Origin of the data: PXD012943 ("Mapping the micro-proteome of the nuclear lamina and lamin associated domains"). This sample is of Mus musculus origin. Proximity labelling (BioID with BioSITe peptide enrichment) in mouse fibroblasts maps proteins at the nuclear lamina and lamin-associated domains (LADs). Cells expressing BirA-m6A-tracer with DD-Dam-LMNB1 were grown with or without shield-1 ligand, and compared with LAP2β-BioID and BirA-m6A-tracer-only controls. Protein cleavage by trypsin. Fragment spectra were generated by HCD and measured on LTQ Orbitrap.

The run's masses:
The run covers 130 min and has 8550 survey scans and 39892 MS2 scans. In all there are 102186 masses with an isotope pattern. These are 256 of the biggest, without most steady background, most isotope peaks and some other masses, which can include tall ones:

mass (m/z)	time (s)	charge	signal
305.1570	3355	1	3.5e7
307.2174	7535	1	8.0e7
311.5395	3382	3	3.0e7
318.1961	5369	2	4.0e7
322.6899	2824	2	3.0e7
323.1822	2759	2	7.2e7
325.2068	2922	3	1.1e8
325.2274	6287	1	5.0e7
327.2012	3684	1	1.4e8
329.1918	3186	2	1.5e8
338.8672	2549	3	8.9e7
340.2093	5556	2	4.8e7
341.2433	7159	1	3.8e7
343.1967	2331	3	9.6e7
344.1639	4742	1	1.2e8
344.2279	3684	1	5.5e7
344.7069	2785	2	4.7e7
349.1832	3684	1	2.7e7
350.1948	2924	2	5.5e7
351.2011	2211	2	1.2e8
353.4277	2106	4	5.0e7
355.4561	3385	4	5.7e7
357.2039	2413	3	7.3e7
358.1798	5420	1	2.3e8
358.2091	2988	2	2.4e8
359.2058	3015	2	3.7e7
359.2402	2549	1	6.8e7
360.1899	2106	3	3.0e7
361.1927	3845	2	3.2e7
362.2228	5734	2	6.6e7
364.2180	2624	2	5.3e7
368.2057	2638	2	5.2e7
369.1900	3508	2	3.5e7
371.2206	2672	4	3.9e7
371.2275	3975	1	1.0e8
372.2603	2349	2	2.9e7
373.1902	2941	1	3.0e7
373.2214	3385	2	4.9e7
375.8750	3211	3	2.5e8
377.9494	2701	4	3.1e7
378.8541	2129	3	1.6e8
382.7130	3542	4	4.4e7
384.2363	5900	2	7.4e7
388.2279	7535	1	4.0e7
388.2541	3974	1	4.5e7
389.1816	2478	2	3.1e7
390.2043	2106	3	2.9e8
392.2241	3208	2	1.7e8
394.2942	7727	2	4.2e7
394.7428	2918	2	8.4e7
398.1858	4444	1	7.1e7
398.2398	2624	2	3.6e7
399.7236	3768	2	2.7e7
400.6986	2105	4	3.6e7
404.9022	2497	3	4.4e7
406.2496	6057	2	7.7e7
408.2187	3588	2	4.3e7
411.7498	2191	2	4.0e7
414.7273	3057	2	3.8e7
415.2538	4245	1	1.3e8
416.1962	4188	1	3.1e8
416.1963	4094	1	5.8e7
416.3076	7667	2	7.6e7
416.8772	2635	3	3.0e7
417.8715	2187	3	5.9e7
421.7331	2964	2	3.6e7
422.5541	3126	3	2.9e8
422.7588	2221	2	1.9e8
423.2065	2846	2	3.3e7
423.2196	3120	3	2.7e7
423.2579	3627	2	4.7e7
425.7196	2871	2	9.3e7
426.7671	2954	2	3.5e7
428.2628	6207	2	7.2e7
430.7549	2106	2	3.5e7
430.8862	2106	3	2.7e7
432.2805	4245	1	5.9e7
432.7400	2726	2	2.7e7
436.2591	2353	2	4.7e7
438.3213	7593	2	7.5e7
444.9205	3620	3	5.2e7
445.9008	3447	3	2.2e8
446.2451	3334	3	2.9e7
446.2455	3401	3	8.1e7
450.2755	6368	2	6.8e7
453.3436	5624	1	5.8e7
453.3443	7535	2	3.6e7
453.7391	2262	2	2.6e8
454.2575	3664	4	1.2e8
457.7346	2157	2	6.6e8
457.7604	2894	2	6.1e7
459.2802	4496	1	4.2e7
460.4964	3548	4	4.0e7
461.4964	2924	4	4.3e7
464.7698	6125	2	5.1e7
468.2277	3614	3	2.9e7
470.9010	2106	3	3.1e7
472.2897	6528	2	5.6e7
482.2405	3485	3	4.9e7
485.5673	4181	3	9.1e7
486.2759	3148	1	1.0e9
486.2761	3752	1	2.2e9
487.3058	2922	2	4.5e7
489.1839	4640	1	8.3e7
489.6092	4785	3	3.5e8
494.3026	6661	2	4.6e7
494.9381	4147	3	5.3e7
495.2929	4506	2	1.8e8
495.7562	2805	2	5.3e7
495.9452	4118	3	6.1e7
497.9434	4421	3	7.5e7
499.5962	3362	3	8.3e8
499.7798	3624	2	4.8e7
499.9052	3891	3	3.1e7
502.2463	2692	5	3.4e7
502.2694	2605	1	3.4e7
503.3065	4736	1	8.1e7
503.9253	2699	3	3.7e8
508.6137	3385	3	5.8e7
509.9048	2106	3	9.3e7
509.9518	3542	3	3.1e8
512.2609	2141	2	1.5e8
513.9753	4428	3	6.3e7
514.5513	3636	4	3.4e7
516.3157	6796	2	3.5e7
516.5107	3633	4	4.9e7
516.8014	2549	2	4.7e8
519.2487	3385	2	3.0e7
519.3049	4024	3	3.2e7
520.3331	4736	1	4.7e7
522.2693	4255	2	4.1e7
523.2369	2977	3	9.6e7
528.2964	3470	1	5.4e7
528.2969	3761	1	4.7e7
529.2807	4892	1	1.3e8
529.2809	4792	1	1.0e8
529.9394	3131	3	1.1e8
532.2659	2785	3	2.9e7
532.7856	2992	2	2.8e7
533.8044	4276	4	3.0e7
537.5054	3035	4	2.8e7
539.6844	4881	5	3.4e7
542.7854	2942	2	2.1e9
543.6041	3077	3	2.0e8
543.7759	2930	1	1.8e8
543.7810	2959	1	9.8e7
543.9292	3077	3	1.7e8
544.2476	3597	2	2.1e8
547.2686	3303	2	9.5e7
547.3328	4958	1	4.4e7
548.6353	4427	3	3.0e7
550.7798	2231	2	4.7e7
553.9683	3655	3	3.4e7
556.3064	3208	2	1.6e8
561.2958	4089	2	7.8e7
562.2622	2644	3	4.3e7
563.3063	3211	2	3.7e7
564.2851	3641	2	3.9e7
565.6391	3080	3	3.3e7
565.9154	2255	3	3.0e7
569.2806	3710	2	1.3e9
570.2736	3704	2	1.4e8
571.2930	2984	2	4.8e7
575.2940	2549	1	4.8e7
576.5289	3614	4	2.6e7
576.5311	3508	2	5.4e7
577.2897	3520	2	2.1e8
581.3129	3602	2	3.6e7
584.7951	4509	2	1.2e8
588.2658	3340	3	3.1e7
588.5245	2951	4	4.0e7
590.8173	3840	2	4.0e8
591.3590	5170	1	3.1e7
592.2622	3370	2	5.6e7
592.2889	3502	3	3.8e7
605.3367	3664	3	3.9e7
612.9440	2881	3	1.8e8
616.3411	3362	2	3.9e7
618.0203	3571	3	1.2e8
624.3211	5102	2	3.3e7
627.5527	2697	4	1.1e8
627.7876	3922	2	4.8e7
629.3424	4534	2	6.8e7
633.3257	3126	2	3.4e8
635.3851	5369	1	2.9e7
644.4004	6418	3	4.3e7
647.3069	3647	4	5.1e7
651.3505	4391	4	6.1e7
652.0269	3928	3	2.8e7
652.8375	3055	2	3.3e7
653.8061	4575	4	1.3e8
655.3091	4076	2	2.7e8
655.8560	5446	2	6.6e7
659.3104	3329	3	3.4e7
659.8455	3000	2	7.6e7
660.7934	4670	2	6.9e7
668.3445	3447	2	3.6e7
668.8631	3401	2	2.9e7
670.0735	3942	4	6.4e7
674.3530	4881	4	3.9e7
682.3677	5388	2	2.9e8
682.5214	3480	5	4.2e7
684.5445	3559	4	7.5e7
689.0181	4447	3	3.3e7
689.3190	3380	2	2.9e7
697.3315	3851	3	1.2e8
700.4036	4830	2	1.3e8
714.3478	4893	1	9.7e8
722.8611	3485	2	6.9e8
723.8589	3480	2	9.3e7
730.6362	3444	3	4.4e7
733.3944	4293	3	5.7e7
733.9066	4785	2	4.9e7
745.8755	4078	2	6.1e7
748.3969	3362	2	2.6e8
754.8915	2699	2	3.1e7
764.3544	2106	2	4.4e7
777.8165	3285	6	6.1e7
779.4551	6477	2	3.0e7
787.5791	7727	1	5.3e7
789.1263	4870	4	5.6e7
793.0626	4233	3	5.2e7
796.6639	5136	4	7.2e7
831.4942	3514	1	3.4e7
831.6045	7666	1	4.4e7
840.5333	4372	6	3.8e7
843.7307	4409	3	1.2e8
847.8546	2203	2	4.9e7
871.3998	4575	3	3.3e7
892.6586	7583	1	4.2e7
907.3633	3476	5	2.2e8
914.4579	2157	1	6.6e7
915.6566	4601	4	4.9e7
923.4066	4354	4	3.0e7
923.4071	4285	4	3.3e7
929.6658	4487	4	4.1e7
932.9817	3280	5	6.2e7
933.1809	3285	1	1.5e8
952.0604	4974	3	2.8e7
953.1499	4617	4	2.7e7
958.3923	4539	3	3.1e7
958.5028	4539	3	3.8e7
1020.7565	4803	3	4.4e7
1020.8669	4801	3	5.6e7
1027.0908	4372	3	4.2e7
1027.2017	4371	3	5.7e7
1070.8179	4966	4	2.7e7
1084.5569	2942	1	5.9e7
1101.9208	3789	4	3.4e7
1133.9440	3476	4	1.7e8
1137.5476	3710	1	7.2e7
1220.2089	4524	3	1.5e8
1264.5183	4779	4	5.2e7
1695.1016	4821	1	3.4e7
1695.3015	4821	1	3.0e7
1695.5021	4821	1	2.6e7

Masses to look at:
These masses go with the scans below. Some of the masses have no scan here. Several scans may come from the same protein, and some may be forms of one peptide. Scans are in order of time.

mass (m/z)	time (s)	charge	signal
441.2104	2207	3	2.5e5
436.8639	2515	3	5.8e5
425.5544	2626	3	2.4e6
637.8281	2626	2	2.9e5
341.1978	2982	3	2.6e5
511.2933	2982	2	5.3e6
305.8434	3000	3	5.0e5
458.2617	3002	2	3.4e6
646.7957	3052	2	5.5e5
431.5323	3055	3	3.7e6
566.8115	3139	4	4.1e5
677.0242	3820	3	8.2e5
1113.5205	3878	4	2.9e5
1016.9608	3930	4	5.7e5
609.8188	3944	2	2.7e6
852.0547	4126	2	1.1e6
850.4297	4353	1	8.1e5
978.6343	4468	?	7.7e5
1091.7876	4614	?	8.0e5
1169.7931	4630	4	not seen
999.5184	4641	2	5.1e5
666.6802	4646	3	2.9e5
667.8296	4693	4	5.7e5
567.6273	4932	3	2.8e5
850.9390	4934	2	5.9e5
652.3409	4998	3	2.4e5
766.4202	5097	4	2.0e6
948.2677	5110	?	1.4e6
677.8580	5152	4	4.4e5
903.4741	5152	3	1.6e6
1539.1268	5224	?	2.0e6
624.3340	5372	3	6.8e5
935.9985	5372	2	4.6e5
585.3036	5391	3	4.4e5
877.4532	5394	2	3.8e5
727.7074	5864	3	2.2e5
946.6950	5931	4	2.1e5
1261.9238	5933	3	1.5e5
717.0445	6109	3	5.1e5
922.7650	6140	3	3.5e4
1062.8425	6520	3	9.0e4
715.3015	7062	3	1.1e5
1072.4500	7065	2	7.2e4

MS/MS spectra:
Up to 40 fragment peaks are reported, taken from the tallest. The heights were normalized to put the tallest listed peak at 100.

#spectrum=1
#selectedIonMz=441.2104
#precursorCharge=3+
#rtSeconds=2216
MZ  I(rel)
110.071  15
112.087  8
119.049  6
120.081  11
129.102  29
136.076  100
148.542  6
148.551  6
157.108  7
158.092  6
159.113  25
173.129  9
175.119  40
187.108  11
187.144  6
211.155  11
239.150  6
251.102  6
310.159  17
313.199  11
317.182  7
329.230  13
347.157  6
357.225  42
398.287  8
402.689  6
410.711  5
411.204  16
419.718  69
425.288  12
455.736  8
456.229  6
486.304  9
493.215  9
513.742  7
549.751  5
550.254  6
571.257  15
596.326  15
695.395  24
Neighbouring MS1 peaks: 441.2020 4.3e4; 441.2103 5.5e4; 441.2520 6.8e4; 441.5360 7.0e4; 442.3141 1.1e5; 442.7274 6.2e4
Top candidate: ERTIEEAAC(+57.02)SR
Estimated probability: 0.90
Alternatives: none
From: Nestin (Nes, Q6P5H2)
Peak annotations:
175.119 y1
493.215 y4
347.157 y6++
157.108 y1-H2O
158.092 y1-NH3
112.087 imm. R-NH3

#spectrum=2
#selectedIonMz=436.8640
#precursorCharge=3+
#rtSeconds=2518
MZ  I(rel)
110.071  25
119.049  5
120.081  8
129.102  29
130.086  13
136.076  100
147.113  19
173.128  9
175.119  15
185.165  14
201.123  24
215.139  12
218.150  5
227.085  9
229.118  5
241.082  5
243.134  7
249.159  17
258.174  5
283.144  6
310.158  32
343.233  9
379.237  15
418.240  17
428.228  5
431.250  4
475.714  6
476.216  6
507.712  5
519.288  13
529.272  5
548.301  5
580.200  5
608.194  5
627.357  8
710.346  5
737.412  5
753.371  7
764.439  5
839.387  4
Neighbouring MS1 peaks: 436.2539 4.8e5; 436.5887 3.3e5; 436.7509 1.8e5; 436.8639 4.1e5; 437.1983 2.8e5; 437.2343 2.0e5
Top candidate: YLEEDDHM(+15.99)IK
Estimated probability: 0.60
Alternatives: none
From: Nestin (Nes, Q6P5H2), if the peptide is right
Peak annotations:
147.113 y1
129.102 y1-H2O
130.086 y1-NH3
343.233 y3-CH4SO
710.346 y6-CH4SO
839.387 y7-CH4SO
507.712 y8-H2O++
249.159 a2
110.071 imm. H
136.076 imm. Y

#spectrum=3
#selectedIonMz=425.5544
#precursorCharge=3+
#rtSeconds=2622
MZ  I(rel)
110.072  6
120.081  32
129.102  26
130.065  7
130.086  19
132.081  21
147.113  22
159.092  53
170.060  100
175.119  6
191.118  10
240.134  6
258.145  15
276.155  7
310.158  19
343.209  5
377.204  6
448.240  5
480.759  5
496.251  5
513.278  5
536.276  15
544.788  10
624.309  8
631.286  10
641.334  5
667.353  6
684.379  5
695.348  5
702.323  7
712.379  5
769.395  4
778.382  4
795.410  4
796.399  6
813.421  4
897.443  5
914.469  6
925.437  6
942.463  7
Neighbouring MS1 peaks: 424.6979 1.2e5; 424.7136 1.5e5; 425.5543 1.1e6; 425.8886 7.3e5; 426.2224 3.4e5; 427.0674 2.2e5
Top candidate: WQDRLQATEK
Estimated probability: 0.99
Alternatives: none
From: Nestin (Nes, Q6P5H2)
Peak annotations:
147.113 y1
276.155 y2
377.204 y3
448.240 y4
480.759 y8++
544.788 y9++
129.102 y1-H2O
130.086 y1-NH3
258.145 y2-H2O
536.276 y9-NH3++
513.278 int QDRL
159.092 imm. W

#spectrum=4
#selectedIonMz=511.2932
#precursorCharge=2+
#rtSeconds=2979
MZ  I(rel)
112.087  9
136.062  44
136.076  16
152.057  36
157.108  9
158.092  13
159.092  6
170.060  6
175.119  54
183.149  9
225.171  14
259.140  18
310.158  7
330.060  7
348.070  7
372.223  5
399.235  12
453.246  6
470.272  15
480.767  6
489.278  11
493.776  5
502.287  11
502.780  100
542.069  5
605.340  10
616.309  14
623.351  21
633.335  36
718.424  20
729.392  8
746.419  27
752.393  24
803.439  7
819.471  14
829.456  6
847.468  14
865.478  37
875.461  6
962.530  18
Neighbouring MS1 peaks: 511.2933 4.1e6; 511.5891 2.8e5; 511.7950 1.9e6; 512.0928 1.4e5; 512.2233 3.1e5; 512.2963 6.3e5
Top candidate: RLEAYLTR
Estimated probability: 0.99
Alternatives: none
From: Nestin (Nes, Q6P5H2)
Peak annotations:
175.119 y1
623.351 y5
752.393 y6
865.478 y7
399.235 b3
470.272 b4
633.335 b5
746.419 b6
847.468 b7
157.108 y1-H2O
158.092 y1-NH3
259.140 y2-NH3
372.223 y3-NH3
605.340 y5-H2O
453.246 b4-NH3
616.309 b5-NH3
729.392 b6-NH3
829.456 b7-H2O
718.424 a6
819.471 a7
502.287 prec-H2O++
502.780 prec-NH3++
112.087 imm. R-NH3
136.076 imm. Y

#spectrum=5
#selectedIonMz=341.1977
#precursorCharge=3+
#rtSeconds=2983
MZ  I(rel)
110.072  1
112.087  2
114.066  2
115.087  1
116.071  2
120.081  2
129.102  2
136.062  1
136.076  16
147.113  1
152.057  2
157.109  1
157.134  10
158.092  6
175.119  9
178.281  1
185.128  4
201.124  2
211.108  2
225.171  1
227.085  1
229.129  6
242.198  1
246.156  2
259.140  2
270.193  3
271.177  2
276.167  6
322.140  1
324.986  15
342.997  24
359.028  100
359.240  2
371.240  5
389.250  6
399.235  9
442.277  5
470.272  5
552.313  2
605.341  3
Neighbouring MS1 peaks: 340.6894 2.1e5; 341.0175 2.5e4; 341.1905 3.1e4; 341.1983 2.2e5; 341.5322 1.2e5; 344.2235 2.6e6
The same neutral mass as scan 4, in a different charge state and at about the same time. Recurring here: that scan's b3, b4 and y1.
Top candidate: RLEAYLTR
Estimated probability: 0.99
Alternatives: none
From: Nestin (Nes, Q6P5H2)
Peak annotations:
175.119 y1
276.167 y2
389.250 y3
552.313 y4
270.193 b2
399.235 b3
470.272 b4
157.109 y1-H2O
158.092 y1-NH3
259.140 y2-NH3
605.341 y5-H2O
242.198 a2
371.240 a3
442.277 a4
112.087 imm. R-NH3
136.076 imm. Y

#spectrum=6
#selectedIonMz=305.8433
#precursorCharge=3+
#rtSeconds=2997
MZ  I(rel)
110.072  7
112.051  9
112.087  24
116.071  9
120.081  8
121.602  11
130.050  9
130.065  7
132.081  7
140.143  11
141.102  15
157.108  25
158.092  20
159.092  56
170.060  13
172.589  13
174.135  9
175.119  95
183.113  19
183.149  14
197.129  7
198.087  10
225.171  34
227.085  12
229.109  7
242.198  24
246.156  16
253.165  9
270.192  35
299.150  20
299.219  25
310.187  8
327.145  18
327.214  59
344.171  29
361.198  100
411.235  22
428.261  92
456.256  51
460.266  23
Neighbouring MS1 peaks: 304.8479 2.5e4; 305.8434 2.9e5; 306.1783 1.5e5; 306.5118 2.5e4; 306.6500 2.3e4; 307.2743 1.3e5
Top candidate: RLGEVWR
Estimated probability: 0.98
Alternatives: none
From: Nestin (Nes, Q6P5H2)
Peak annotations:
175.119 y1
361.198 y2
460.266 y3
270.192 b2
327.214 b3
456.256 b4
157.108 y1-H2O
158.092 y1-NH3
344.171 y2-NH3
172.589 y2-NH3++
253.165 b2-NH3
310.187 b3-NH3
242.198 a2
299.219 a3
428.261 a4
112.087 imm. R-NH3
159.092 imm. W

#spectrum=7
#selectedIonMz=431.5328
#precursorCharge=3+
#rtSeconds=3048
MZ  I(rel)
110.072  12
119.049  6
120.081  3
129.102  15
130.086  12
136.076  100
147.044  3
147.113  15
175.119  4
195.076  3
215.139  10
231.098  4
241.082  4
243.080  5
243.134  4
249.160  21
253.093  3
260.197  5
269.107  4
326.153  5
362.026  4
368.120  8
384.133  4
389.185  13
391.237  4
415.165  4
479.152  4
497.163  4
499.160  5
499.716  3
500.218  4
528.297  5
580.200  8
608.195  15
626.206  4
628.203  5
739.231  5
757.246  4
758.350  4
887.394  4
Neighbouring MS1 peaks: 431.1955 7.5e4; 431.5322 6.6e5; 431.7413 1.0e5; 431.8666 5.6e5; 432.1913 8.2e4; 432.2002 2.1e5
Top candidate: YLEEDDHMIK
Estimated probability: 0.99
Alternatives: none
From: Nestin (Nes, Q6P5H2)
Peak annotations:
147.113 y1
260.197 y2
391.237 y3
528.297 y4
758.350 y6
887.394 y7
129.102 y1-H2O
130.086 y1-NH3
499.716 y8-H2O++
249.160 a2
215.139 int LE-CO
243.134 int LE
253.093 int DH
269.107 int HM
368.120 int DDH
384.133 int DHM
497.163 int EDDH
499.160 int DDHM
110.072 imm. H
136.076 imm. Y
500.218 y8-H2O++ isotope

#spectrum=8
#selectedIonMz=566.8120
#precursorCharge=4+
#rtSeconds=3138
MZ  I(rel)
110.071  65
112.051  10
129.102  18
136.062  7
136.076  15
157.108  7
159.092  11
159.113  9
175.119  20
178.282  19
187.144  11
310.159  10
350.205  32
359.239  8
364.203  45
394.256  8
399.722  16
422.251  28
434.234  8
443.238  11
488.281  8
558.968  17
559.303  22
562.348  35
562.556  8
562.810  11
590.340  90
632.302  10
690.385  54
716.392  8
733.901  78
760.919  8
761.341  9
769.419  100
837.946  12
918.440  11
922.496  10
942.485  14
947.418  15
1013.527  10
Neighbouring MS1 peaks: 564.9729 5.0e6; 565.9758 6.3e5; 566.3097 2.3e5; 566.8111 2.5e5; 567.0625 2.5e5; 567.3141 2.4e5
Top candidate: RPPAPAHASPIRAPEVEELAR
Estimated probability: 0.99
Alternatives: none
From: Nestin (Nes, Q6P5H2)
Peak annotations:
175.119 y1
359.239 y3
488.281 y4
716.392 y6
942.485 y8
1013.527 y9
690.385 y12++
733.901 y13++
769.419 y14++
837.946 y15++
558.968 y15+++
422.251 b4
590.340 b6
364.203 b7++
399.722 b8++
443.238 b9++
157.108 y1-H2O
434.234 b9-H2O++
394.256 a4
562.348 a6
562.556 prec-NH3++++
110.071 imm. H
559.303 y15+++ isotope
562.810 prec-NH3++++ isotope

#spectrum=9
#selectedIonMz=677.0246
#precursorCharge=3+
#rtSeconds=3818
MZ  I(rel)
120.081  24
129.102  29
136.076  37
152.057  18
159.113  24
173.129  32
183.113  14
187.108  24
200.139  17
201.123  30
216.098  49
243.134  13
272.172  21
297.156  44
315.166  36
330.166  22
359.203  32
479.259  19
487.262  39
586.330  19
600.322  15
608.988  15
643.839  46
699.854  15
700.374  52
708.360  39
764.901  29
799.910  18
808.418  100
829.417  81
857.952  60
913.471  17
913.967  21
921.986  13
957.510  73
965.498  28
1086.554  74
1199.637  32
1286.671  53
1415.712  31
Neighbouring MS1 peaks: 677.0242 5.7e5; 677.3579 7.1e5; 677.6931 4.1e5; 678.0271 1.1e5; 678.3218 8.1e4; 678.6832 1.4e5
Top candidate: VSQVSLESLEKENVQSPR
Estimated probability: 0.99
Alternatives: none
From: Nestin (Nes, Q6P5H2)
Peak annotations:
272.172 y2
359.203 y3
487.262 y4
586.330 y5
700.374 y6
829.417 y7
957.510 y8
479.259 y8++
1086.554 y9
1199.637 y10
600.322 y10++
1286.671 y11
643.839 y11++
1415.712 y12
708.360 y12++
764.901 y13++
808.418 y14++
857.952 y15++
921.986 y16++
965.498 y17++
187.108 b2
315.166 b3
799.910 y14-NH3++
913.471 y16-NH3++
297.156 b3-H2O
159.113 a2
173.129 int SL-CO
183.113 int SL-H2O
201.123 int SL
216.098 int SQ
243.134 int LE
330.166 int SLE
913.967 y16-NH3++ isotope

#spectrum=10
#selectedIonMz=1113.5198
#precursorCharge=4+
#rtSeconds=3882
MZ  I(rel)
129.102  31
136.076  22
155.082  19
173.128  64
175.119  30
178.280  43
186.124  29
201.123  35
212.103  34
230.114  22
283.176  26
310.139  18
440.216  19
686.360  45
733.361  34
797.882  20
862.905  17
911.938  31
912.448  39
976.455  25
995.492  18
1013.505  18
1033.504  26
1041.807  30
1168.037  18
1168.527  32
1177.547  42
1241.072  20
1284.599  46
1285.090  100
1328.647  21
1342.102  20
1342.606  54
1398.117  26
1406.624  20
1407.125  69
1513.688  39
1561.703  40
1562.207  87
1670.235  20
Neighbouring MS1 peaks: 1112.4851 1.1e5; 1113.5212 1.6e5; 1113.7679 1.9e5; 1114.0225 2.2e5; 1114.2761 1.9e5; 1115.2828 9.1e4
Top candidate: SLGKWNPETVESPGGVEDSQQC(+57.02)LEVEEGPEREQHQESLR isolated at M+1
Estimated probability: 0.85
Alternatives: none
From: Nestin (Nes, Q6P5H2)
Peak annotations:
175.119 y1
733.361 y12++
797.882 y13++
911.938 y15++
976.455 y16++
1241.072 y20++
1284.599 y21++
1342.102 y22++
1406.624 y23++
1561.703 y27++
201.123 b2
686.360 b6
912.448 b8
1013.505 b9
1328.647 b12
1168.037 y19-H2O++
1168.527 y19-NH3++
1398.117 y23-NH3++
995.492 b9-H2O
173.128 a2
155.082 int PG
186.124 int GK
212.103 int NP
440.216 int PGGVE
1285.090 y21++ isotope
1342.606 y22++ isotope
1407.125 y23++ isotope
1562.207 y27++ isotope

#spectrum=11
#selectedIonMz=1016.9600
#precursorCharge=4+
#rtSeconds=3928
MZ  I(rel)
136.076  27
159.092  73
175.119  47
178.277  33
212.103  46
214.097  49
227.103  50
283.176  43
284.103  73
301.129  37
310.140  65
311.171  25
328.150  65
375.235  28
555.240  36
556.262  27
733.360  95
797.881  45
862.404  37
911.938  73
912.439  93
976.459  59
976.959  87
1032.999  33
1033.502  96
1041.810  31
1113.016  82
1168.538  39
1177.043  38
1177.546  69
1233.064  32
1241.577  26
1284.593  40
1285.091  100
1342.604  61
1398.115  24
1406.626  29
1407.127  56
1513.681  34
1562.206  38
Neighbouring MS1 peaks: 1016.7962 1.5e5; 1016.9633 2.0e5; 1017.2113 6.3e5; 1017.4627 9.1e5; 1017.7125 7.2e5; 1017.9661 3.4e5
Top candidate: WNPETVESPGGVEDSQQC(+57.02)LEVEEGPEREQHQESLR
Estimated probability: 0.90
Alternatives: none
From: Nestin (Nes, Q6P5H2)
Peak annotations:
175.119 y1
375.235 y3
733.360 y12++
797.881 y13++
862.404 y14++
911.938 y15++
976.459 y16++
1032.999 y17++
1113.016 y18++
1177.043 y19++
1284.593 y21++
1406.626 y23++
301.129 b2
1168.538 y19-NH3++
1398.115 y23-NH3++
284.103 b2-NH3
212.103 int NP
227.103 int PE
310.140 int PET-H2O
311.171 int PGGV
328.150 int PET
555.240 int PGGVED
556.262 int PETVE
159.092 imm. W
912.439 y15++ isotope
976.959 y16++ isotope
1177.546 y19++ isotope
1285.091 y21++ isotope
1407.127 y23++ isotope

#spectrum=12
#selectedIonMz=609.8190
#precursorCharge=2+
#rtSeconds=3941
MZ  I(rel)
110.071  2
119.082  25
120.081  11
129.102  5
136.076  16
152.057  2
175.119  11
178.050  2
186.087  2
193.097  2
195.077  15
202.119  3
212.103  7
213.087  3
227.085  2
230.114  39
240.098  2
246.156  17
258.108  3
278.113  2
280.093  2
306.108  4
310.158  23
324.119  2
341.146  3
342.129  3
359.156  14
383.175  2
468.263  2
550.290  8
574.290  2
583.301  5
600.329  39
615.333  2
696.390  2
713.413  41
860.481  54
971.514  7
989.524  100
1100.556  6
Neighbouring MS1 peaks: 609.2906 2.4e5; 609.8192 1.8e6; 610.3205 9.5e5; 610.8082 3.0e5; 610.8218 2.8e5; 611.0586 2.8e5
Top candidate: TQEFLK(+226.08)AR
Estimated probability: 0.90
Alternatives: none
From: Nestin (Nes, Q6P5H2)
Peak annotations:
175.119 y1
246.156 y2
600.329 y3
713.413 y4
860.481 y5
989.524 y6
230.114 b2
359.156 b3
583.301 y3-NH3
696.390 y4-NH3
971.514 y6-H2O
1100.556 y7-NH3
550.290 y7-H2O++
212.103 b2-H2O
213.087 b2-NH3
341.146 b3-H2O
342.129 b3-NH3
202.119 a2
240.098 int QE-H2O
258.108 int QE
468.263 int LK(+226.08)
615.333 int FLK(+226.08)
120.081 imm. F

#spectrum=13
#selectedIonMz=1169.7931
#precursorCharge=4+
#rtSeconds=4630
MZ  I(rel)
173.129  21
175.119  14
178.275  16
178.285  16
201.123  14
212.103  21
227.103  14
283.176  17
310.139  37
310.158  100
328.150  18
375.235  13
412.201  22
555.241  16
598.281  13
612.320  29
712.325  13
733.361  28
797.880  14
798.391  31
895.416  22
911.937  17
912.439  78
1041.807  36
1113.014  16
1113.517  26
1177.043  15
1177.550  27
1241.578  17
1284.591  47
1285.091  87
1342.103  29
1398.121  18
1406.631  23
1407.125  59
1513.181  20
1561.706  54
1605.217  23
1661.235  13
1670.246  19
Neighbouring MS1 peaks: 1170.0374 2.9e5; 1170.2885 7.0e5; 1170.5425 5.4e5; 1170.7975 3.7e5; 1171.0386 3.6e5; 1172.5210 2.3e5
Top candidate: SLGK(+226.08)WNPETVESPGGVEDSQQC(+57.02)LEVEEGPEREQHQESLR
Estimated probability: 0.35
Alternatives: none
From: Nestin (Nes, Q6P5H2), if the peptide is right
Peak annotations:
175.119 y1
375.235 y3
733.361 y12++
797.880 y13++
911.937 y15++
1113.014 y18++
1177.043 y19++
1284.591 y21++
1342.103 y22++
1406.631 y23++
1513.181 y26++
1561.706 y27++
1605.217 y28++
201.123 b2
612.320 b4
798.391 b5
912.439 b6
1398.121 y23-NH3++
1661.235 y29-NH3++
895.416 b6-NH3
173.129 a2
212.103 int NP
227.103 int PE
310.139 int PET-H2O
328.150 int PET
412.201 int GK(+226.08)
555.241 int PGGVED
598.281 int GK(+226.08)W
712.325 int GK(+226.08)WN
1113.517 y18++ isotope
1177.550 y19++ isotope
1285.091 y21++ isotope
1407.125 y23++ isotope

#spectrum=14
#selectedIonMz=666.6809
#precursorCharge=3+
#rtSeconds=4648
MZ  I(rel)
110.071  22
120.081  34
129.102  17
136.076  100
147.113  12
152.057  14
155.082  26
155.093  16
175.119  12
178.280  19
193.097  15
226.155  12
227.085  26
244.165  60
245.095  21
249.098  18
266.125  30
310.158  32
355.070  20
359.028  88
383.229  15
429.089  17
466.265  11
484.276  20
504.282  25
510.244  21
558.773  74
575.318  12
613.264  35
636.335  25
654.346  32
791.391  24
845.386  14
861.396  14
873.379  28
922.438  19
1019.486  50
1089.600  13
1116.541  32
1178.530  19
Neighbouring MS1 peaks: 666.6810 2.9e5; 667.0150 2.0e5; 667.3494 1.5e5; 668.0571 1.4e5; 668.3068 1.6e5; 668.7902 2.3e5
Top candidate: TPTLASTPIPPMSEAPYPK
Estimated probability: 0.99
Alternatives: none
From: Nestin (Nes, Q6P5H2)
Peak annotations:
147.113 y1
244.165 y2
504.282 y4
575.318 y5
791.391 y7
922.438 y8
1019.486 y9
510.244 y9++
1116.541 y10
558.773 y10++
484.276 b5
129.102 y1-H2O
226.155 y2-H2O
466.265 b5-H2O
654.346 b7-H2O
383.229 int PTLA
613.264 int PPMSEA
136.076 imm. Y

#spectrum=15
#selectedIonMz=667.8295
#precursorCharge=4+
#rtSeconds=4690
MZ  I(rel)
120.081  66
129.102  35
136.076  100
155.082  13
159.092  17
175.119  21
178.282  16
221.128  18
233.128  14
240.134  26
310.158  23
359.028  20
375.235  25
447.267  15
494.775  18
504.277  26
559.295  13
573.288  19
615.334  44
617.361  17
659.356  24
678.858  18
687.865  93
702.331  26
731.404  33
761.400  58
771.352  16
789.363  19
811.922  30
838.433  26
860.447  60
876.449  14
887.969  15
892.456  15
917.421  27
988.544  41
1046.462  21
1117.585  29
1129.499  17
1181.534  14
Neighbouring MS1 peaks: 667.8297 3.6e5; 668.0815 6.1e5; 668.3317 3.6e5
Top candidate: KSLEDESQETFGSLEKENLESLR
Estimated probability: 0.99
Alternatives: none
From: Nestin (Nes, Q6P5H2)
Peak annotations:
175.119 y1
375.235 y3
504.277 y4
617.361 y5
731.404 y6
860.447 y7
988.544 y8
494.775 y8++
1117.585 y9
559.295 y9++
659.356 y11++
687.865 y12++
761.400 y13++
811.922 y14++
876.449 y15++
573.288 b5
702.331 b6
789.363 b7
917.421 b8
1046.462 b9
678.858 y12-H2O++
771.352 b7-H2O
1129.499 b10-H2O
120.081 imm. F

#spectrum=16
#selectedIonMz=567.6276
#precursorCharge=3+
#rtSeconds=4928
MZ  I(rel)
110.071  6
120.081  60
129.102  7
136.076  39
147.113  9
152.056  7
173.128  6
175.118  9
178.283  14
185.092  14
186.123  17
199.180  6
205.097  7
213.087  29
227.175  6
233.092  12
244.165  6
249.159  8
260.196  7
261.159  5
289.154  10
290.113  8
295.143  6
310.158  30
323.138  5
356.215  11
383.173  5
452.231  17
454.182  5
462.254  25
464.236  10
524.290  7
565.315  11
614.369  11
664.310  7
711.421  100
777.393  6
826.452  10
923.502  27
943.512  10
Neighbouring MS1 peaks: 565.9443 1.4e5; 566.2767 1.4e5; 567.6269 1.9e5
Top candidate: SSQASLGFPDPK(+226.08)LK
Estimated probability: 0.40
Alternatives: none
From: Nestin (Nes, Q6P5H2), if the peptide is right
Peak annotations:
147.113 y1
260.196 y2
614.369 y3
711.421 y4
356.215 y4++
826.452 y5
923.502 y6
462.254 y6++
129.102 y1-H2O
185.092 int PD-CO
205.097 int GF
213.087 int PD
452.231 int PK(+226.08)
565.315 int PK(+226.08)L
664.310 int PDPK(+226.08)
777.393 int PDPK(+226.08)L
120.081 imm. F

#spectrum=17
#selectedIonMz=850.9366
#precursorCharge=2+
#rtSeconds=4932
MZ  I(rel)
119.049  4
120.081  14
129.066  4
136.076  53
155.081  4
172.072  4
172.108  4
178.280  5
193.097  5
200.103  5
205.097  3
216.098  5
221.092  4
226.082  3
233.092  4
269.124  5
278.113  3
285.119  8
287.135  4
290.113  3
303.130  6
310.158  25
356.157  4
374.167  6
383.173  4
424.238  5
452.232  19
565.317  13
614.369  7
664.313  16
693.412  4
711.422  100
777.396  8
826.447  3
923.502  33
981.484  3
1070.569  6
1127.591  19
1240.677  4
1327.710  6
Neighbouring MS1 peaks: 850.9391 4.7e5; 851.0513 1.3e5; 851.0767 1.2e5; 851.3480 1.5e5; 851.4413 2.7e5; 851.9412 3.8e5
Top candidate: SSQASLGFPDPK(+226.08)LK
Estimated probability: 0.75
Alternatives: SSQASLGFPDPKLK(+226.08) (0.15)
From: Nestin (Nes, Q6P5H2)
Peak annotations (first sequence):
614.369 y3
711.422 y4
826.447 y5
923.502 y6
1070.569 y7
1127.591 y8
1240.677 y9
1327.710 y10
303.130 b3
374.167 b4
693.412 y4-H2O
285.119 b3-H2O
356.157 b4-H2O
172.108 int QA-CO
200.103 int QA
205.097 int GF
216.098 int SQ
269.124 int SQA-H2O
287.135 int SQA
424.238 int PK(+226.08)-CO
452.232 int PK(+226.08)
565.317 int PK(+226.08)L
664.313 int PDPK(+226.08)
777.396 int PDPK(+226.08)L
120.081 imm. F

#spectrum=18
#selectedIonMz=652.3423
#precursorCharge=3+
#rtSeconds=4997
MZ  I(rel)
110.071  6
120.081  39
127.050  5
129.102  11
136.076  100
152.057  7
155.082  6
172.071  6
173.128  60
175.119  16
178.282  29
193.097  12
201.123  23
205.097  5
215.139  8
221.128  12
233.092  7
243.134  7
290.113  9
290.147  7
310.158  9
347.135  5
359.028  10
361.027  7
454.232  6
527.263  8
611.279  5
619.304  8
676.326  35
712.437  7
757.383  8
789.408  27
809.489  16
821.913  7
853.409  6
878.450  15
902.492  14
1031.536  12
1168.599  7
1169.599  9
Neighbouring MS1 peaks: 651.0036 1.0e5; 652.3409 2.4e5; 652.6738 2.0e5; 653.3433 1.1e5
Top candidate: SLLEDKTHEILGSLEDR
Estimated probability: 0.99
Alternatives: none
From: Nestin (Nes, Q6P5H2)
Peak annotations:
175.119 y1
290.147 y2
619.304 y5
310.158 y5++
676.326 y6
789.408 y7
902.492 y8
1031.536 y9
1168.599 y10
201.123 b2
527.263 b9++
454.232 b8-NH3++
173.128 a2
110.071 imm. H
1169.599 y10 isotope

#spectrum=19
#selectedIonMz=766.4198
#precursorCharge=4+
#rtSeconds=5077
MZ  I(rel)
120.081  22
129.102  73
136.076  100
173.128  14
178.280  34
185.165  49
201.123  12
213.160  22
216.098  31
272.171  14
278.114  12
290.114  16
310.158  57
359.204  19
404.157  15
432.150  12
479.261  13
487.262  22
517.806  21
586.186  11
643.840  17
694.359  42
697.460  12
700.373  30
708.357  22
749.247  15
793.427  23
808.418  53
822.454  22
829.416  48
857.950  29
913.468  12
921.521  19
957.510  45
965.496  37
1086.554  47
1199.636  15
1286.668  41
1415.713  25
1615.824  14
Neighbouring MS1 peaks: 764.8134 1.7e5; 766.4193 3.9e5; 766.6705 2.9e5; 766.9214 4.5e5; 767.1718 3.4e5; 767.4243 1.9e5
Compared with scan 9, this peptide measures about 1033.60 Da heavier. Shared peaks include that scan's y10, y11, y11++, y12, y12++, y14++, y15++ and y17++.
Top candidate: IVKPLEK(+226.08)VSQVSLESLEKENVQSPR
Estimated probability: 0.60
Alternatives: IVK(+226.08)PLEKVSQVSLESLEKENVQSPR (0.25)
From: Nestin (Nes, Q6P5H2)
Peak annotations (first sequence):
272.171 y2
359.204 y3
487.262 y4
700.373 y6
829.416 y7
957.510 y8
479.261 y8++
1086.554 y9
1199.636 y10
1286.668 y11
643.840 y11++
1415.713 y12
708.357 y12++
1615.824 y14
808.418 y14++
857.950 y15++
965.496 y17++
213.160 b2
517.806 b7++
913.468 y16-NH3++
185.165 a2
173.128 int SL-CO
201.123 int SL
216.098 int SQ
694.359 int PLEK(+226.08)
793.427 int PLEK(+226.08)V

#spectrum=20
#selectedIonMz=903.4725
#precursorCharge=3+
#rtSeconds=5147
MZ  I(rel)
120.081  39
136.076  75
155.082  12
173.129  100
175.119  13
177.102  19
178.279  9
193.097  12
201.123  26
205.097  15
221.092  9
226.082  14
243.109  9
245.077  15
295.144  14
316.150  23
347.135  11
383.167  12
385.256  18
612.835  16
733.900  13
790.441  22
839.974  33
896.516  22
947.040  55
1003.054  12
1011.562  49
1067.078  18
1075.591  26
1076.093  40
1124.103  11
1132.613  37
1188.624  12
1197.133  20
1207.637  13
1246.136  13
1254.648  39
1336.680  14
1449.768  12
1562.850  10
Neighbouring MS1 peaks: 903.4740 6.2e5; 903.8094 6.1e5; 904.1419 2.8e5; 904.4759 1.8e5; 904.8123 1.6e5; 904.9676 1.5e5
Top candidate: SLDENQETIVLLESK(+226.08)NQRPLR
Estimated probability: 0.90
Alternatives: none
From: Nestin (Nes, Q6P5H2)
Peak annotations:
175.119 y1
385.256 y3
612.835 y8++
733.900 y10++
790.441 y11++
839.974 y12++
896.516 y13++
947.040 y14++
1011.562 y15++
1075.591 y16++
1132.613 y17++
1197.133 y18++
1254.648 y19++
201.123 b2
316.150 b3
1207.637 y8-NH3
1336.680 y9-NH3
1449.768 y10-NH3
1562.850 y11-NH3
1003.054 y15-NH3++
1067.078 y16-NH3++
1124.103 y17-NH3++
1188.624 y18-NH3++
1246.136 y19-NH3++
173.129 a2
243.109 int NQ
245.077 int DE
1076.093 y16++ isotope

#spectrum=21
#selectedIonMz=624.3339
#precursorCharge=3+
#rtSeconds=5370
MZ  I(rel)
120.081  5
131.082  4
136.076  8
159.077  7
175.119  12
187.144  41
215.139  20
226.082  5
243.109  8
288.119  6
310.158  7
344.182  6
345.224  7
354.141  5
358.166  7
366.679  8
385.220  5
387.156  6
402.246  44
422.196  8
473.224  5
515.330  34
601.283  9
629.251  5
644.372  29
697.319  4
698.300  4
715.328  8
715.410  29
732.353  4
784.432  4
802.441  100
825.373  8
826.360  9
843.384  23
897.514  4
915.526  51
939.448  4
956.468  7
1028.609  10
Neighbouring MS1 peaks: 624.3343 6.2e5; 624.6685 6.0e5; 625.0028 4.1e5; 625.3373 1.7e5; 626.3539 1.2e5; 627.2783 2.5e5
Top candidate: TLEEQNQLLSAELGGLR
Estimated probability: 0.99
Alternatives: none
From: Nestin (Nes, Q6P5H2)
Peak annotations:
175.119 y1
345.224 y3
402.246 y4
515.330 y5
644.372 y6
715.410 y7
802.441 y8
915.526 y9
1028.609 y10
215.139 b2
344.182 b3
473.224 b4
601.283 b5
715.328 b6
843.384 b7
956.468 b8
385.220 y4-NH3
784.432 y8-H2O
897.514 y9-H2O
697.319 b6-H2O
698.300 b6-NH3
825.373 b7-H2O
826.360 b7-NH3
939.448 b8-NH3
187.144 a2
131.082 int SA-CO
159.077 int SA
243.109 int QN
288.119 int SAE

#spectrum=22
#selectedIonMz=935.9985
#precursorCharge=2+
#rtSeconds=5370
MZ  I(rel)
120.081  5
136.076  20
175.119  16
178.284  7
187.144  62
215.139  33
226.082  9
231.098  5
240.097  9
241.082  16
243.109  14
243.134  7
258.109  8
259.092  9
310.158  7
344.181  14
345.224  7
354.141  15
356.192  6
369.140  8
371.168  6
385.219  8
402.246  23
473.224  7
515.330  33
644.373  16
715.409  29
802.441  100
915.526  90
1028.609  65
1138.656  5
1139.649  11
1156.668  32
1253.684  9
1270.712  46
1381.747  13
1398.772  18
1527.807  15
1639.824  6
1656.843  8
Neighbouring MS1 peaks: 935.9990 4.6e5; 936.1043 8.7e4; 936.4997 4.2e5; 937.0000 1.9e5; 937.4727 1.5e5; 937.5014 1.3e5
The same neutral mass as scan 21, at another charge and at about the same time. Shared peaks include scan 21's y3, y4, y5, y6, y7, y8, y9 and y10.
Top candidate: TLEEQNQLLSAELGGLR
Estimated probability: 0.99
Alternatives: none
From: Nestin (Nes, Q6P5H2)
Peak annotations:
175.119 y1
345.224 y3
402.246 y4
515.330 y5
644.373 y6
715.409 y7
802.441 y8
915.526 y9
1028.609 y10
1156.668 y11
1270.712 y12
1398.772 y13
1527.807 y14
1656.843 y15
215.139 b2
344.181 b3
473.224 b4
385.219 y4-NH3
1138.656 y11-H2O
1139.649 y11-NH3
1253.684 y12-NH3
1381.747 y13-NH3
1639.824 y15-NH3
187.144 a2
231.098 int EE-CO
240.097 int EQ-H2O
241.082 int EE-H2O
243.109 int QN
243.134 int LE
258.109 int EQ
259.092 int EE
356.192 int NQL
371.168 int QNQ

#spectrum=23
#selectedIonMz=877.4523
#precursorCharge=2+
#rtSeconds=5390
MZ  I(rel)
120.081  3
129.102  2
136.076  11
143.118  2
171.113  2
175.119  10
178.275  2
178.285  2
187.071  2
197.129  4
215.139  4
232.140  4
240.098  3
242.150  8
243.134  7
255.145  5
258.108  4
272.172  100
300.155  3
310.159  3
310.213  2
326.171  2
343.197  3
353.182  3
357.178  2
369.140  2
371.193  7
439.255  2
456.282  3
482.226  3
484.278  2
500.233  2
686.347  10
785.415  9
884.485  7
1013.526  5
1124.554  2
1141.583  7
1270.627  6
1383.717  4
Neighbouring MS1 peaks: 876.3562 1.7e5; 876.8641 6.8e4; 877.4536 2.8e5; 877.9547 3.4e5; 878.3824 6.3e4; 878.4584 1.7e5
Top candidate: AGLELEQEVVGLEDPR
Estimated probability: 0.99
Alternatives: none
From: Nestin (Nes, Q6P5H2)
Peak annotations:
175.119 y1
272.172 y2
686.347 y6
785.415 y7
884.485 y8
1013.526 y9
1141.583 y10
1270.627 y11
1383.717 y12
242.150 b3
371.193 b4
484.278 b5
255.145 y2-NH3
1124.554 y10-NH3
353.182 b4-H2O
343.197 a4
456.282 a5
143.118 int GL-CO
171.113 int GL
215.139 int LE-CO
240.098 int EQ-H2O
243.134 int LE
258.108 int EQ
300.155 int GLE
357.178 int QEV
500.233 int ELEQ

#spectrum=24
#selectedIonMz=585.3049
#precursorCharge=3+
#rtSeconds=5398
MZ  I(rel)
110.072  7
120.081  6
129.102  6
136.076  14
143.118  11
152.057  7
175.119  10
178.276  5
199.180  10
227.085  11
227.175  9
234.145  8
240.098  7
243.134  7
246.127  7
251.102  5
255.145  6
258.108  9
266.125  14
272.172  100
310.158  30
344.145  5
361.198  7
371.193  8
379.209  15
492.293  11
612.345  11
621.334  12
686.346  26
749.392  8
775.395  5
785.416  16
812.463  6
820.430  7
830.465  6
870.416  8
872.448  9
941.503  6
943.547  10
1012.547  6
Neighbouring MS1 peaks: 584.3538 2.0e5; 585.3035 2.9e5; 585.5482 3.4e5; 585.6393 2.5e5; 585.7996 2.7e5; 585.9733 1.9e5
Same neutral mass as scan 23, at another charge and at about the same time. Recurring here: that scan's b4, y1, y2, y6 and y7.
Top candidate: AGLELEQEVVGLEDPR
Estimated probability: 0.90
Alternatives: none
From: Nestin (Nes, Q6P5H2)
Peak annotations:
175.119 y1
272.172 y2
686.346 y6
785.416 y7
371.193 b4
870.416 b8
255.145 y2-NH3

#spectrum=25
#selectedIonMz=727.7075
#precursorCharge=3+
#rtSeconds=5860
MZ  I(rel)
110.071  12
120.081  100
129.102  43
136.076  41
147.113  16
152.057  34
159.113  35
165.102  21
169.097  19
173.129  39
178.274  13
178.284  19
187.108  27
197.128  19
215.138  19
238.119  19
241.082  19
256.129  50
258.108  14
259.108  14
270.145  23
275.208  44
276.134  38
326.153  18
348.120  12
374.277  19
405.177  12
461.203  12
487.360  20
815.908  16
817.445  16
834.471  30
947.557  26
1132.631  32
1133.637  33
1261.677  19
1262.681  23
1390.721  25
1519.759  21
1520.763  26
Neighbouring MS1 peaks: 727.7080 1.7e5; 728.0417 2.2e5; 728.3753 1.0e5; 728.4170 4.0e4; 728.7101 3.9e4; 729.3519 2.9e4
Top candidate: VSSIFQEEEGQIW(+31.99)ELVKK
Estimated probability: 0.90
Alternatives: none
From: Nestin (Nes, Q6P5H2)
Peak annotations:
147.113 y1
275.208 y2
374.277 y3
487.360 y4
834.471 y6
947.557 y7
1132.631 y9
1261.677 y10
1390.721 y11
1519.759 y12
187.108 b2
129.102 y1-H2O
817.445 y6-NH3
815.908 y13-NH3++
169.097 b2-H2O
256.129 b3-H2O
159.113 a2
258.108 int QE
276.134 int FQ
348.120 int W(+31.99)E
405.177 int FQE
461.203 int IW(+31.99)E
120.081 imm. F
1133.637 y9 isotope
1262.681 y10 isotope
1520.763 y12 isotope

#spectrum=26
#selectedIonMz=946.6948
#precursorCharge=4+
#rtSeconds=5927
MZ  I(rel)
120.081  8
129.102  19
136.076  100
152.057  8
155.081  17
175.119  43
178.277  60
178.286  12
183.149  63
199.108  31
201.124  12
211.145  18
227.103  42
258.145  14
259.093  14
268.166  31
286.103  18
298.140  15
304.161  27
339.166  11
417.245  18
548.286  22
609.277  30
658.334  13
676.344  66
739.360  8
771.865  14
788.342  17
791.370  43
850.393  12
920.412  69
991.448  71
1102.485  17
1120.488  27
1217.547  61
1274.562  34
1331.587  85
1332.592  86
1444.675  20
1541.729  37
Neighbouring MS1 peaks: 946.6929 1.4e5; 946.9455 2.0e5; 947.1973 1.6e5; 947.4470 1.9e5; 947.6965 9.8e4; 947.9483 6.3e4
Top candidate: SSEEQNLESLITFKEESQYPLGGPEAEDQMLER
Estimated probability: 0.90
Alternatives: none
From: Nestin (Nes, Q6P5H2)
Peak annotations:
175.119 y1
304.161 y2
417.245 y3
548.286 y4
676.344 y5
791.370 y6
920.412 y7
991.448 y8
1120.488 y9
1217.547 y10
609.277 y10++
1274.562 y11
1331.587 y12
1444.675 y13
1541.729 y14
788.342 b7
658.334 y5-H2O
1102.485 y9-H2O
286.103 b3-H2O
155.081 int GP
183.149 int PL-CO
199.108 int PE-CO
201.124 int SL
211.145 int PL
227.103 int PE
258.145 int KE
259.093 int EE
268.166 int PLG
298.140 int PEA
120.081 imm. F
136.076 imm. Y
1332.592 y12 isotope

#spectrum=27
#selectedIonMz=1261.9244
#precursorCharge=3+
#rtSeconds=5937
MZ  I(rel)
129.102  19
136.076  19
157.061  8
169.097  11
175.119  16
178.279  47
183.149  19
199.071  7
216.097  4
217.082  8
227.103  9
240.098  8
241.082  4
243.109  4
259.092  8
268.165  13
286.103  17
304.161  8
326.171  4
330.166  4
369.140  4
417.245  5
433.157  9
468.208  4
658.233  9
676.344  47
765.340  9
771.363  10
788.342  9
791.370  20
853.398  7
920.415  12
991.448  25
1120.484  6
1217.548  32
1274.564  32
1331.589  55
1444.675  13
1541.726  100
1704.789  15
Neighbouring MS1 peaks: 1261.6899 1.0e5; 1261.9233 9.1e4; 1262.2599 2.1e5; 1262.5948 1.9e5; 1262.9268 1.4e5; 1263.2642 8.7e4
The same neutral mass as scan 26, at another charge and at about the same time. Shared peaks include scan 26's y7, y8, y9, y10, y11, y12, y13 and y14.
Top candidate: SSEEQNLESLITFKEESQYPLGGPEAEDQMLER
Estimated probability: 0.99
Alternatives: none
From: Nestin (Nes, Q6P5H2)
Peak annotations:
175.119 y1
304.161 y2
417.245 y3
676.344 y5
791.370 y6
920.415 y7
991.448 y8
1120.484 y9
1217.548 y10
1274.564 y11
1331.589 y12
1444.675 y13
1541.726 y14
771.363 y14++
1704.789 y15
433.157 b4
788.342 b7
330.166 y5-NH3++
157.061 b2-H2O
286.103 b3-H2O
658.233 b6-NH3
199.071 int SE-H2O
216.097 int SQ
217.082 int SE
227.103 int PE
241.082 int EE-H2O
243.109 int QN
259.092 int EE
268.165 int PLG
136.076 imm. Y

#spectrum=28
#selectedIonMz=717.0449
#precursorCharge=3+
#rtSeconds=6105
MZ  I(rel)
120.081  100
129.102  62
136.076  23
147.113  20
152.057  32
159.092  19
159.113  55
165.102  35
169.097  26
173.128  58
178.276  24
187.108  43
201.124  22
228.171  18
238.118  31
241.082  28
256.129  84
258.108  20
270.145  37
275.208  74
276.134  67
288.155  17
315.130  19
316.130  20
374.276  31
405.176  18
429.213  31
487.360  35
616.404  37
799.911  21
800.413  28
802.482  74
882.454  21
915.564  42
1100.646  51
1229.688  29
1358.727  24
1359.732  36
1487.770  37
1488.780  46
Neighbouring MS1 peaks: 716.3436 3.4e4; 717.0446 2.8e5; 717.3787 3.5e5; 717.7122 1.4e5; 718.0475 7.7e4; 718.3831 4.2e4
Compared with scan 25, the neutral mass is about 31.99 Da lighter. The peaks in common include that scan's b2, y1, y2, y3 and y4. Shifted by that mass: that scan's y6 to 802.482, y7 to 915.564, y9 to 1100.646, y10 to 1229.688, y11 to 1358.727.
Top candidate: VSSIFQEEEGQIWELVKK
Estimated probability: 0.99
Alternatives: none
From: Nestin (Nes, Q6P5H2)
Peak annotations:
147.113 y1
275.208 y2
374.276 y3
487.360 y4
616.404 y5
802.482 y6
915.564 y7
1100.646 y9
1229.688 y10
1358.727 y11
1487.770 y12
187.108 b2
129.102 y1-H2O
799.911 y13-NH3++
169.097 b2-H2O
256.129 b3-H2O
159.113 a2
173.128 int SI-CO
201.124 int SI
228.171 int VK
258.108 int QE
270.145 int SSI-H2O
276.134 int FQ
288.155 int SSI
315.130 int EGQ
316.130 int WE
405.176 int FQE
429.213 int IWE
120.081 imm. F
159.092 imm. W
800.413 y13-NH3++ isotope
1359.732 y11 isotope
1488.780 y12 isotope

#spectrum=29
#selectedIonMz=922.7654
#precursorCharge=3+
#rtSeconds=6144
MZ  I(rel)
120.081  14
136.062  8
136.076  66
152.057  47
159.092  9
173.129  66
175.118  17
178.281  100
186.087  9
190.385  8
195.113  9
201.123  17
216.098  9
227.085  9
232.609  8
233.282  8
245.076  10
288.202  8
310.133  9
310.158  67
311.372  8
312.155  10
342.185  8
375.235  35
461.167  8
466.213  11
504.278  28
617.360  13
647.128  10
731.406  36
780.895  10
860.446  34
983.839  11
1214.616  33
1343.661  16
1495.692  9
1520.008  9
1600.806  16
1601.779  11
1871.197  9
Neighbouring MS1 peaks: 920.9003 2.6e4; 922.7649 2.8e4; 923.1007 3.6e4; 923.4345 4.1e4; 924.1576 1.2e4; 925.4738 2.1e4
Compared with scan 15, this peptide measures about 97.99 Da heavier. Recurring here: that scan's y1, y3, y4, y5, y6 and y7.
Top candidate: SLEDESQETFGSLEK(+226.08)ENLESLR
Estimated probability: 0.90
Alternatives: none
From: Nestin (Nes, Q6P5H2)
Peak annotations:
175.118 y1
288.202 y2
375.235 y3
504.278 y4
617.360 y5
731.406 y6
860.446 y7
1214.616 y8
1343.661 y9
1600.806 y12
201.123 b2
312.155 b3-H2O
173.129 a2
216.098 int SQ
245.076 int ED
120.081 imm. F

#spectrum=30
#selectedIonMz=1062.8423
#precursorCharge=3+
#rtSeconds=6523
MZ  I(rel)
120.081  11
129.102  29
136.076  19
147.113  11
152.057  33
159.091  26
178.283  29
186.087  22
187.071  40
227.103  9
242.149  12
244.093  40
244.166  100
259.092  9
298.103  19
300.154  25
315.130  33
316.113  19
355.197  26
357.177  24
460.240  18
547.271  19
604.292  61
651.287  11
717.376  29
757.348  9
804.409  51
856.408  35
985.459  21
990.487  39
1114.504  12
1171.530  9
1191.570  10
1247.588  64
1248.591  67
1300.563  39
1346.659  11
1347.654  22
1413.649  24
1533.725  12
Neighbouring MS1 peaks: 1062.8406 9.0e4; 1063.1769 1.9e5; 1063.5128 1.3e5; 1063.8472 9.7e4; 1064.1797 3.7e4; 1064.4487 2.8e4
Top candidate: GQGGEEKAVEEGELLQDAVGEAWSLGSSEPK
Estimated probability: 0.99
Alternatives: none
From: Nestin (Nes, Q6P5H2)
Peak annotations:
147.113 y1
244.166 y2
460.240 y4
547.271 y5
604.292 y6
717.376 y7
804.409 y8
990.487 y9
1247.588 y12
1346.659 y13
186.087 b2
757.348 b8
856.408 b9
985.459 b10
1114.504 b11
1171.530 b12
1300.563 b13
1413.649 b14
129.102 y1-H2O
355.197 y3-H2O
187.071 int GE
227.103 int EP
242.149 int LQ
244.093 int QD
259.092 int EE
298.103 int GEE-H2O
300.154 int AVE
315.130 int QDA
316.113 int GEE
357.177 int LQD
159.091 imm. W
1248.591 y12 isotope

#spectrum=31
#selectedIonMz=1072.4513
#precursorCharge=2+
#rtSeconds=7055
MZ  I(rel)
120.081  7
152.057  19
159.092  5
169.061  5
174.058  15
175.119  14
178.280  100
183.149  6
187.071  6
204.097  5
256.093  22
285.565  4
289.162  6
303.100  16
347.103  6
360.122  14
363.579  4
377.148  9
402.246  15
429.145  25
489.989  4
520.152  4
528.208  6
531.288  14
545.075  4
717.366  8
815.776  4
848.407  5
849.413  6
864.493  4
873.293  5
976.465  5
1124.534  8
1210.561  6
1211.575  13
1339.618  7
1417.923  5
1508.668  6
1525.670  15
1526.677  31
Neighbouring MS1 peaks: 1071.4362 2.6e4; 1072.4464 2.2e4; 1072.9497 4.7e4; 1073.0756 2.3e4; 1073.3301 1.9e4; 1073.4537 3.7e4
Top candidate: (+42.01)-MEGC(+57.02)VGEESFQMWELNR
Estimated probability: 0.99
Alternatives: none
From: Nestin (Nes, Q6P5H2)
Peak annotations:
175.119 y1
289.162 y2
402.246 y3
531.288 y4
717.366 y5
848.407 y6
976.465 y7
1210.561 y9
1339.618 y10
1525.670 y12
174.058 b1
303.100 b2
360.122 b3
520.152 b4
347.103 int EGC(+57.02)
120.081 imm. F
159.092 imm. W

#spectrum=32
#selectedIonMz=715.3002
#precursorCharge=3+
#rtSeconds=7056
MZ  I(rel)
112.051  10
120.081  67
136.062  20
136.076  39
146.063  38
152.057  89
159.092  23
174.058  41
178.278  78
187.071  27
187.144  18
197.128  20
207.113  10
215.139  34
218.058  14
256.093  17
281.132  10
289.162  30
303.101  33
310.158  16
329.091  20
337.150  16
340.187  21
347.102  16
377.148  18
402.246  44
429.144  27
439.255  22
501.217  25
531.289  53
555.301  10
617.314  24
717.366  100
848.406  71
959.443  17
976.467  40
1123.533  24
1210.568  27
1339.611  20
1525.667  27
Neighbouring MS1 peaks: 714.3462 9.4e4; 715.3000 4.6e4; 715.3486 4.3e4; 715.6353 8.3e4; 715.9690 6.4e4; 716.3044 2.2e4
The same neutral mass as scan 31, at another charge and at about the same time. Shared peaks include that scan's y3, y4, y5, y6, y7, y9, y10 and y12.
Top candidate: (+42.01)-MEGC(+57.02)VGEESFQMWELNR
Estimated probability: 0.99
Alternatives: none
From: Nestin (Nes, Q6P5H2)
Peak annotations:
289.162 y2
402.246 y3
531.289 y4
717.366 y5
848.406 y6
976.467 y7
1123.533 y8
1210.568 y9
1339.611 y10
1525.667 y12
174.058 b1
303.101 b2
959.443 y7-NH3
146.063 a1
187.071 int EG
218.058 int GC(+57.02)
329.091 int EGC(+57.02)-H2O
347.102 int EGC(+57.02)
120.081 imm. F
159.092 imm. W

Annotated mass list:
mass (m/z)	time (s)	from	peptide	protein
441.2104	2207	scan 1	ERTIEEAAC(+57.02)SR	Nes
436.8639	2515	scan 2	YLEEDDHM(+15.99)IK (uncertain)	Nes, if the peptide is right
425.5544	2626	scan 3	WQDRLQATEK	Nes
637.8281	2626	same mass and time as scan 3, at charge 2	WQDRLQATEK	Nes
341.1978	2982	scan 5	RLEAYLTR	Nes
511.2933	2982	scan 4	RLEAYLTR	Nes
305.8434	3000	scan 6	RLGEVWR	Nes
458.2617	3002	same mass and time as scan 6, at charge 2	RLGEVWR	Nes
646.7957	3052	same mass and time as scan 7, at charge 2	YLEEDDHMIK	Nes
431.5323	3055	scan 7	YLEEDDHMIK	Nes
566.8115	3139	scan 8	RPPAPAHASPIRAPEVEELAR	Nes
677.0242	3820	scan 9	VSQVSLESLEKENVQSPR	Nes
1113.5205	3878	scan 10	SLGKWNPETVESPGGVEDSQQC(+57.02)LEVEEGPEREQHQESLR isolated at M+1	Nes
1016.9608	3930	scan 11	WNPETVESPGGVEDSQQC(+57.02)LEVEEGPEREQHQESLR	Nes
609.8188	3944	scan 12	TQEFLK(+226.08)AR	Nes
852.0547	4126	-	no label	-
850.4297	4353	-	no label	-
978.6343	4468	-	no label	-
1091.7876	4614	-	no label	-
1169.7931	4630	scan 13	SLGK(+226.08)WNPETVESPGGVEDSQQC(+57.02)LEVEEGPEREQHQESLR (only a guess)	Nes, if the peptide is right
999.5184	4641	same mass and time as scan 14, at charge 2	TPTLASTPIPPMSEAPYPK	Nes
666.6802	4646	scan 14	TPTLASTPIPPMSEAPYPK	Nes
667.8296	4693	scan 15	KSLEDESQETFGSLEKENLESLR	Nes
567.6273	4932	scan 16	SSQASLGFPDPK(+226.08)LK (only a guess)	Nes, if the peptide is right
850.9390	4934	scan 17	SSQASLGFPDPK(+226.08)LK (site uncertain)	Nes
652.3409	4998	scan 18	SLLEDKTHEILGSLEDR	Nes
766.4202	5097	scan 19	IVKPLEK(+226.08)VSQVSLESLEKENVQSPR (site uncertain)	Nes
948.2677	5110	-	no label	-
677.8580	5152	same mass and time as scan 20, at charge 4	SLDENQETIVLLESK(+226.08)NQRPLR	Nes
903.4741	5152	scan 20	SLDENQETIVLLESK(+226.08)NQRPLR	Nes
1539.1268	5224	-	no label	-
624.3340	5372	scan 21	TLEEQNQLLSAELGGLR	Nes
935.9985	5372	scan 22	TLEEQNQLLSAELGGLR	Nes
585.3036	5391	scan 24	AGLELEQEVVGLEDPR	Nes
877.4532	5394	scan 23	AGLELEQEVVGLEDPR	Nes
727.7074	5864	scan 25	VSSIFQEEEGQIW(+31.99)ELVKK	Nes
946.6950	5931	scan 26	SSEEQNLESLITFKEESQYPLGGPEAEDQMLER	Nes
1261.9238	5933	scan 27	SSEEQNLESLITFKEESQYPLGGPEAEDQMLER	Nes
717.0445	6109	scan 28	VSSIFQEEEGQIWELVKK	Nes
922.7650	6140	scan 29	SLEDESQETFGSLEK(+226.08)ENLESLR	Nes
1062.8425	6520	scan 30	GQGGEEKAVEEGELLQDAVGEAWSLGSSEPK	Nes
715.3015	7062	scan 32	(+42.01)-MEGC(+57.02)VGEESFQMWELNR	Nes
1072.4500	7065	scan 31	(+42.01)-MEGC(+57.02)VGEESFQMWELNR	Nes

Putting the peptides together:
- Scans 1, 3, 4, 5, 6, 7, 8, 9, 10, 11, 12, 14, 15, 17, 18, 19, 20, 21, 22, 23, 24, 25, 26, 27, 28, 29, 30, 31 and 32: 23 peptides of Nestin (Nes, Q6P5H2). These scans cover residues 1-25, 28-44, 103-113, 161-188, 251-260, 320-333, 375-401, 483-500, 644-676, 841-861, 872-923, 1009-1031, 1177-1215, 1264-1294 and 1354-1369 of its 1864 residues. Scans 2, 13 and 16 may belong here too.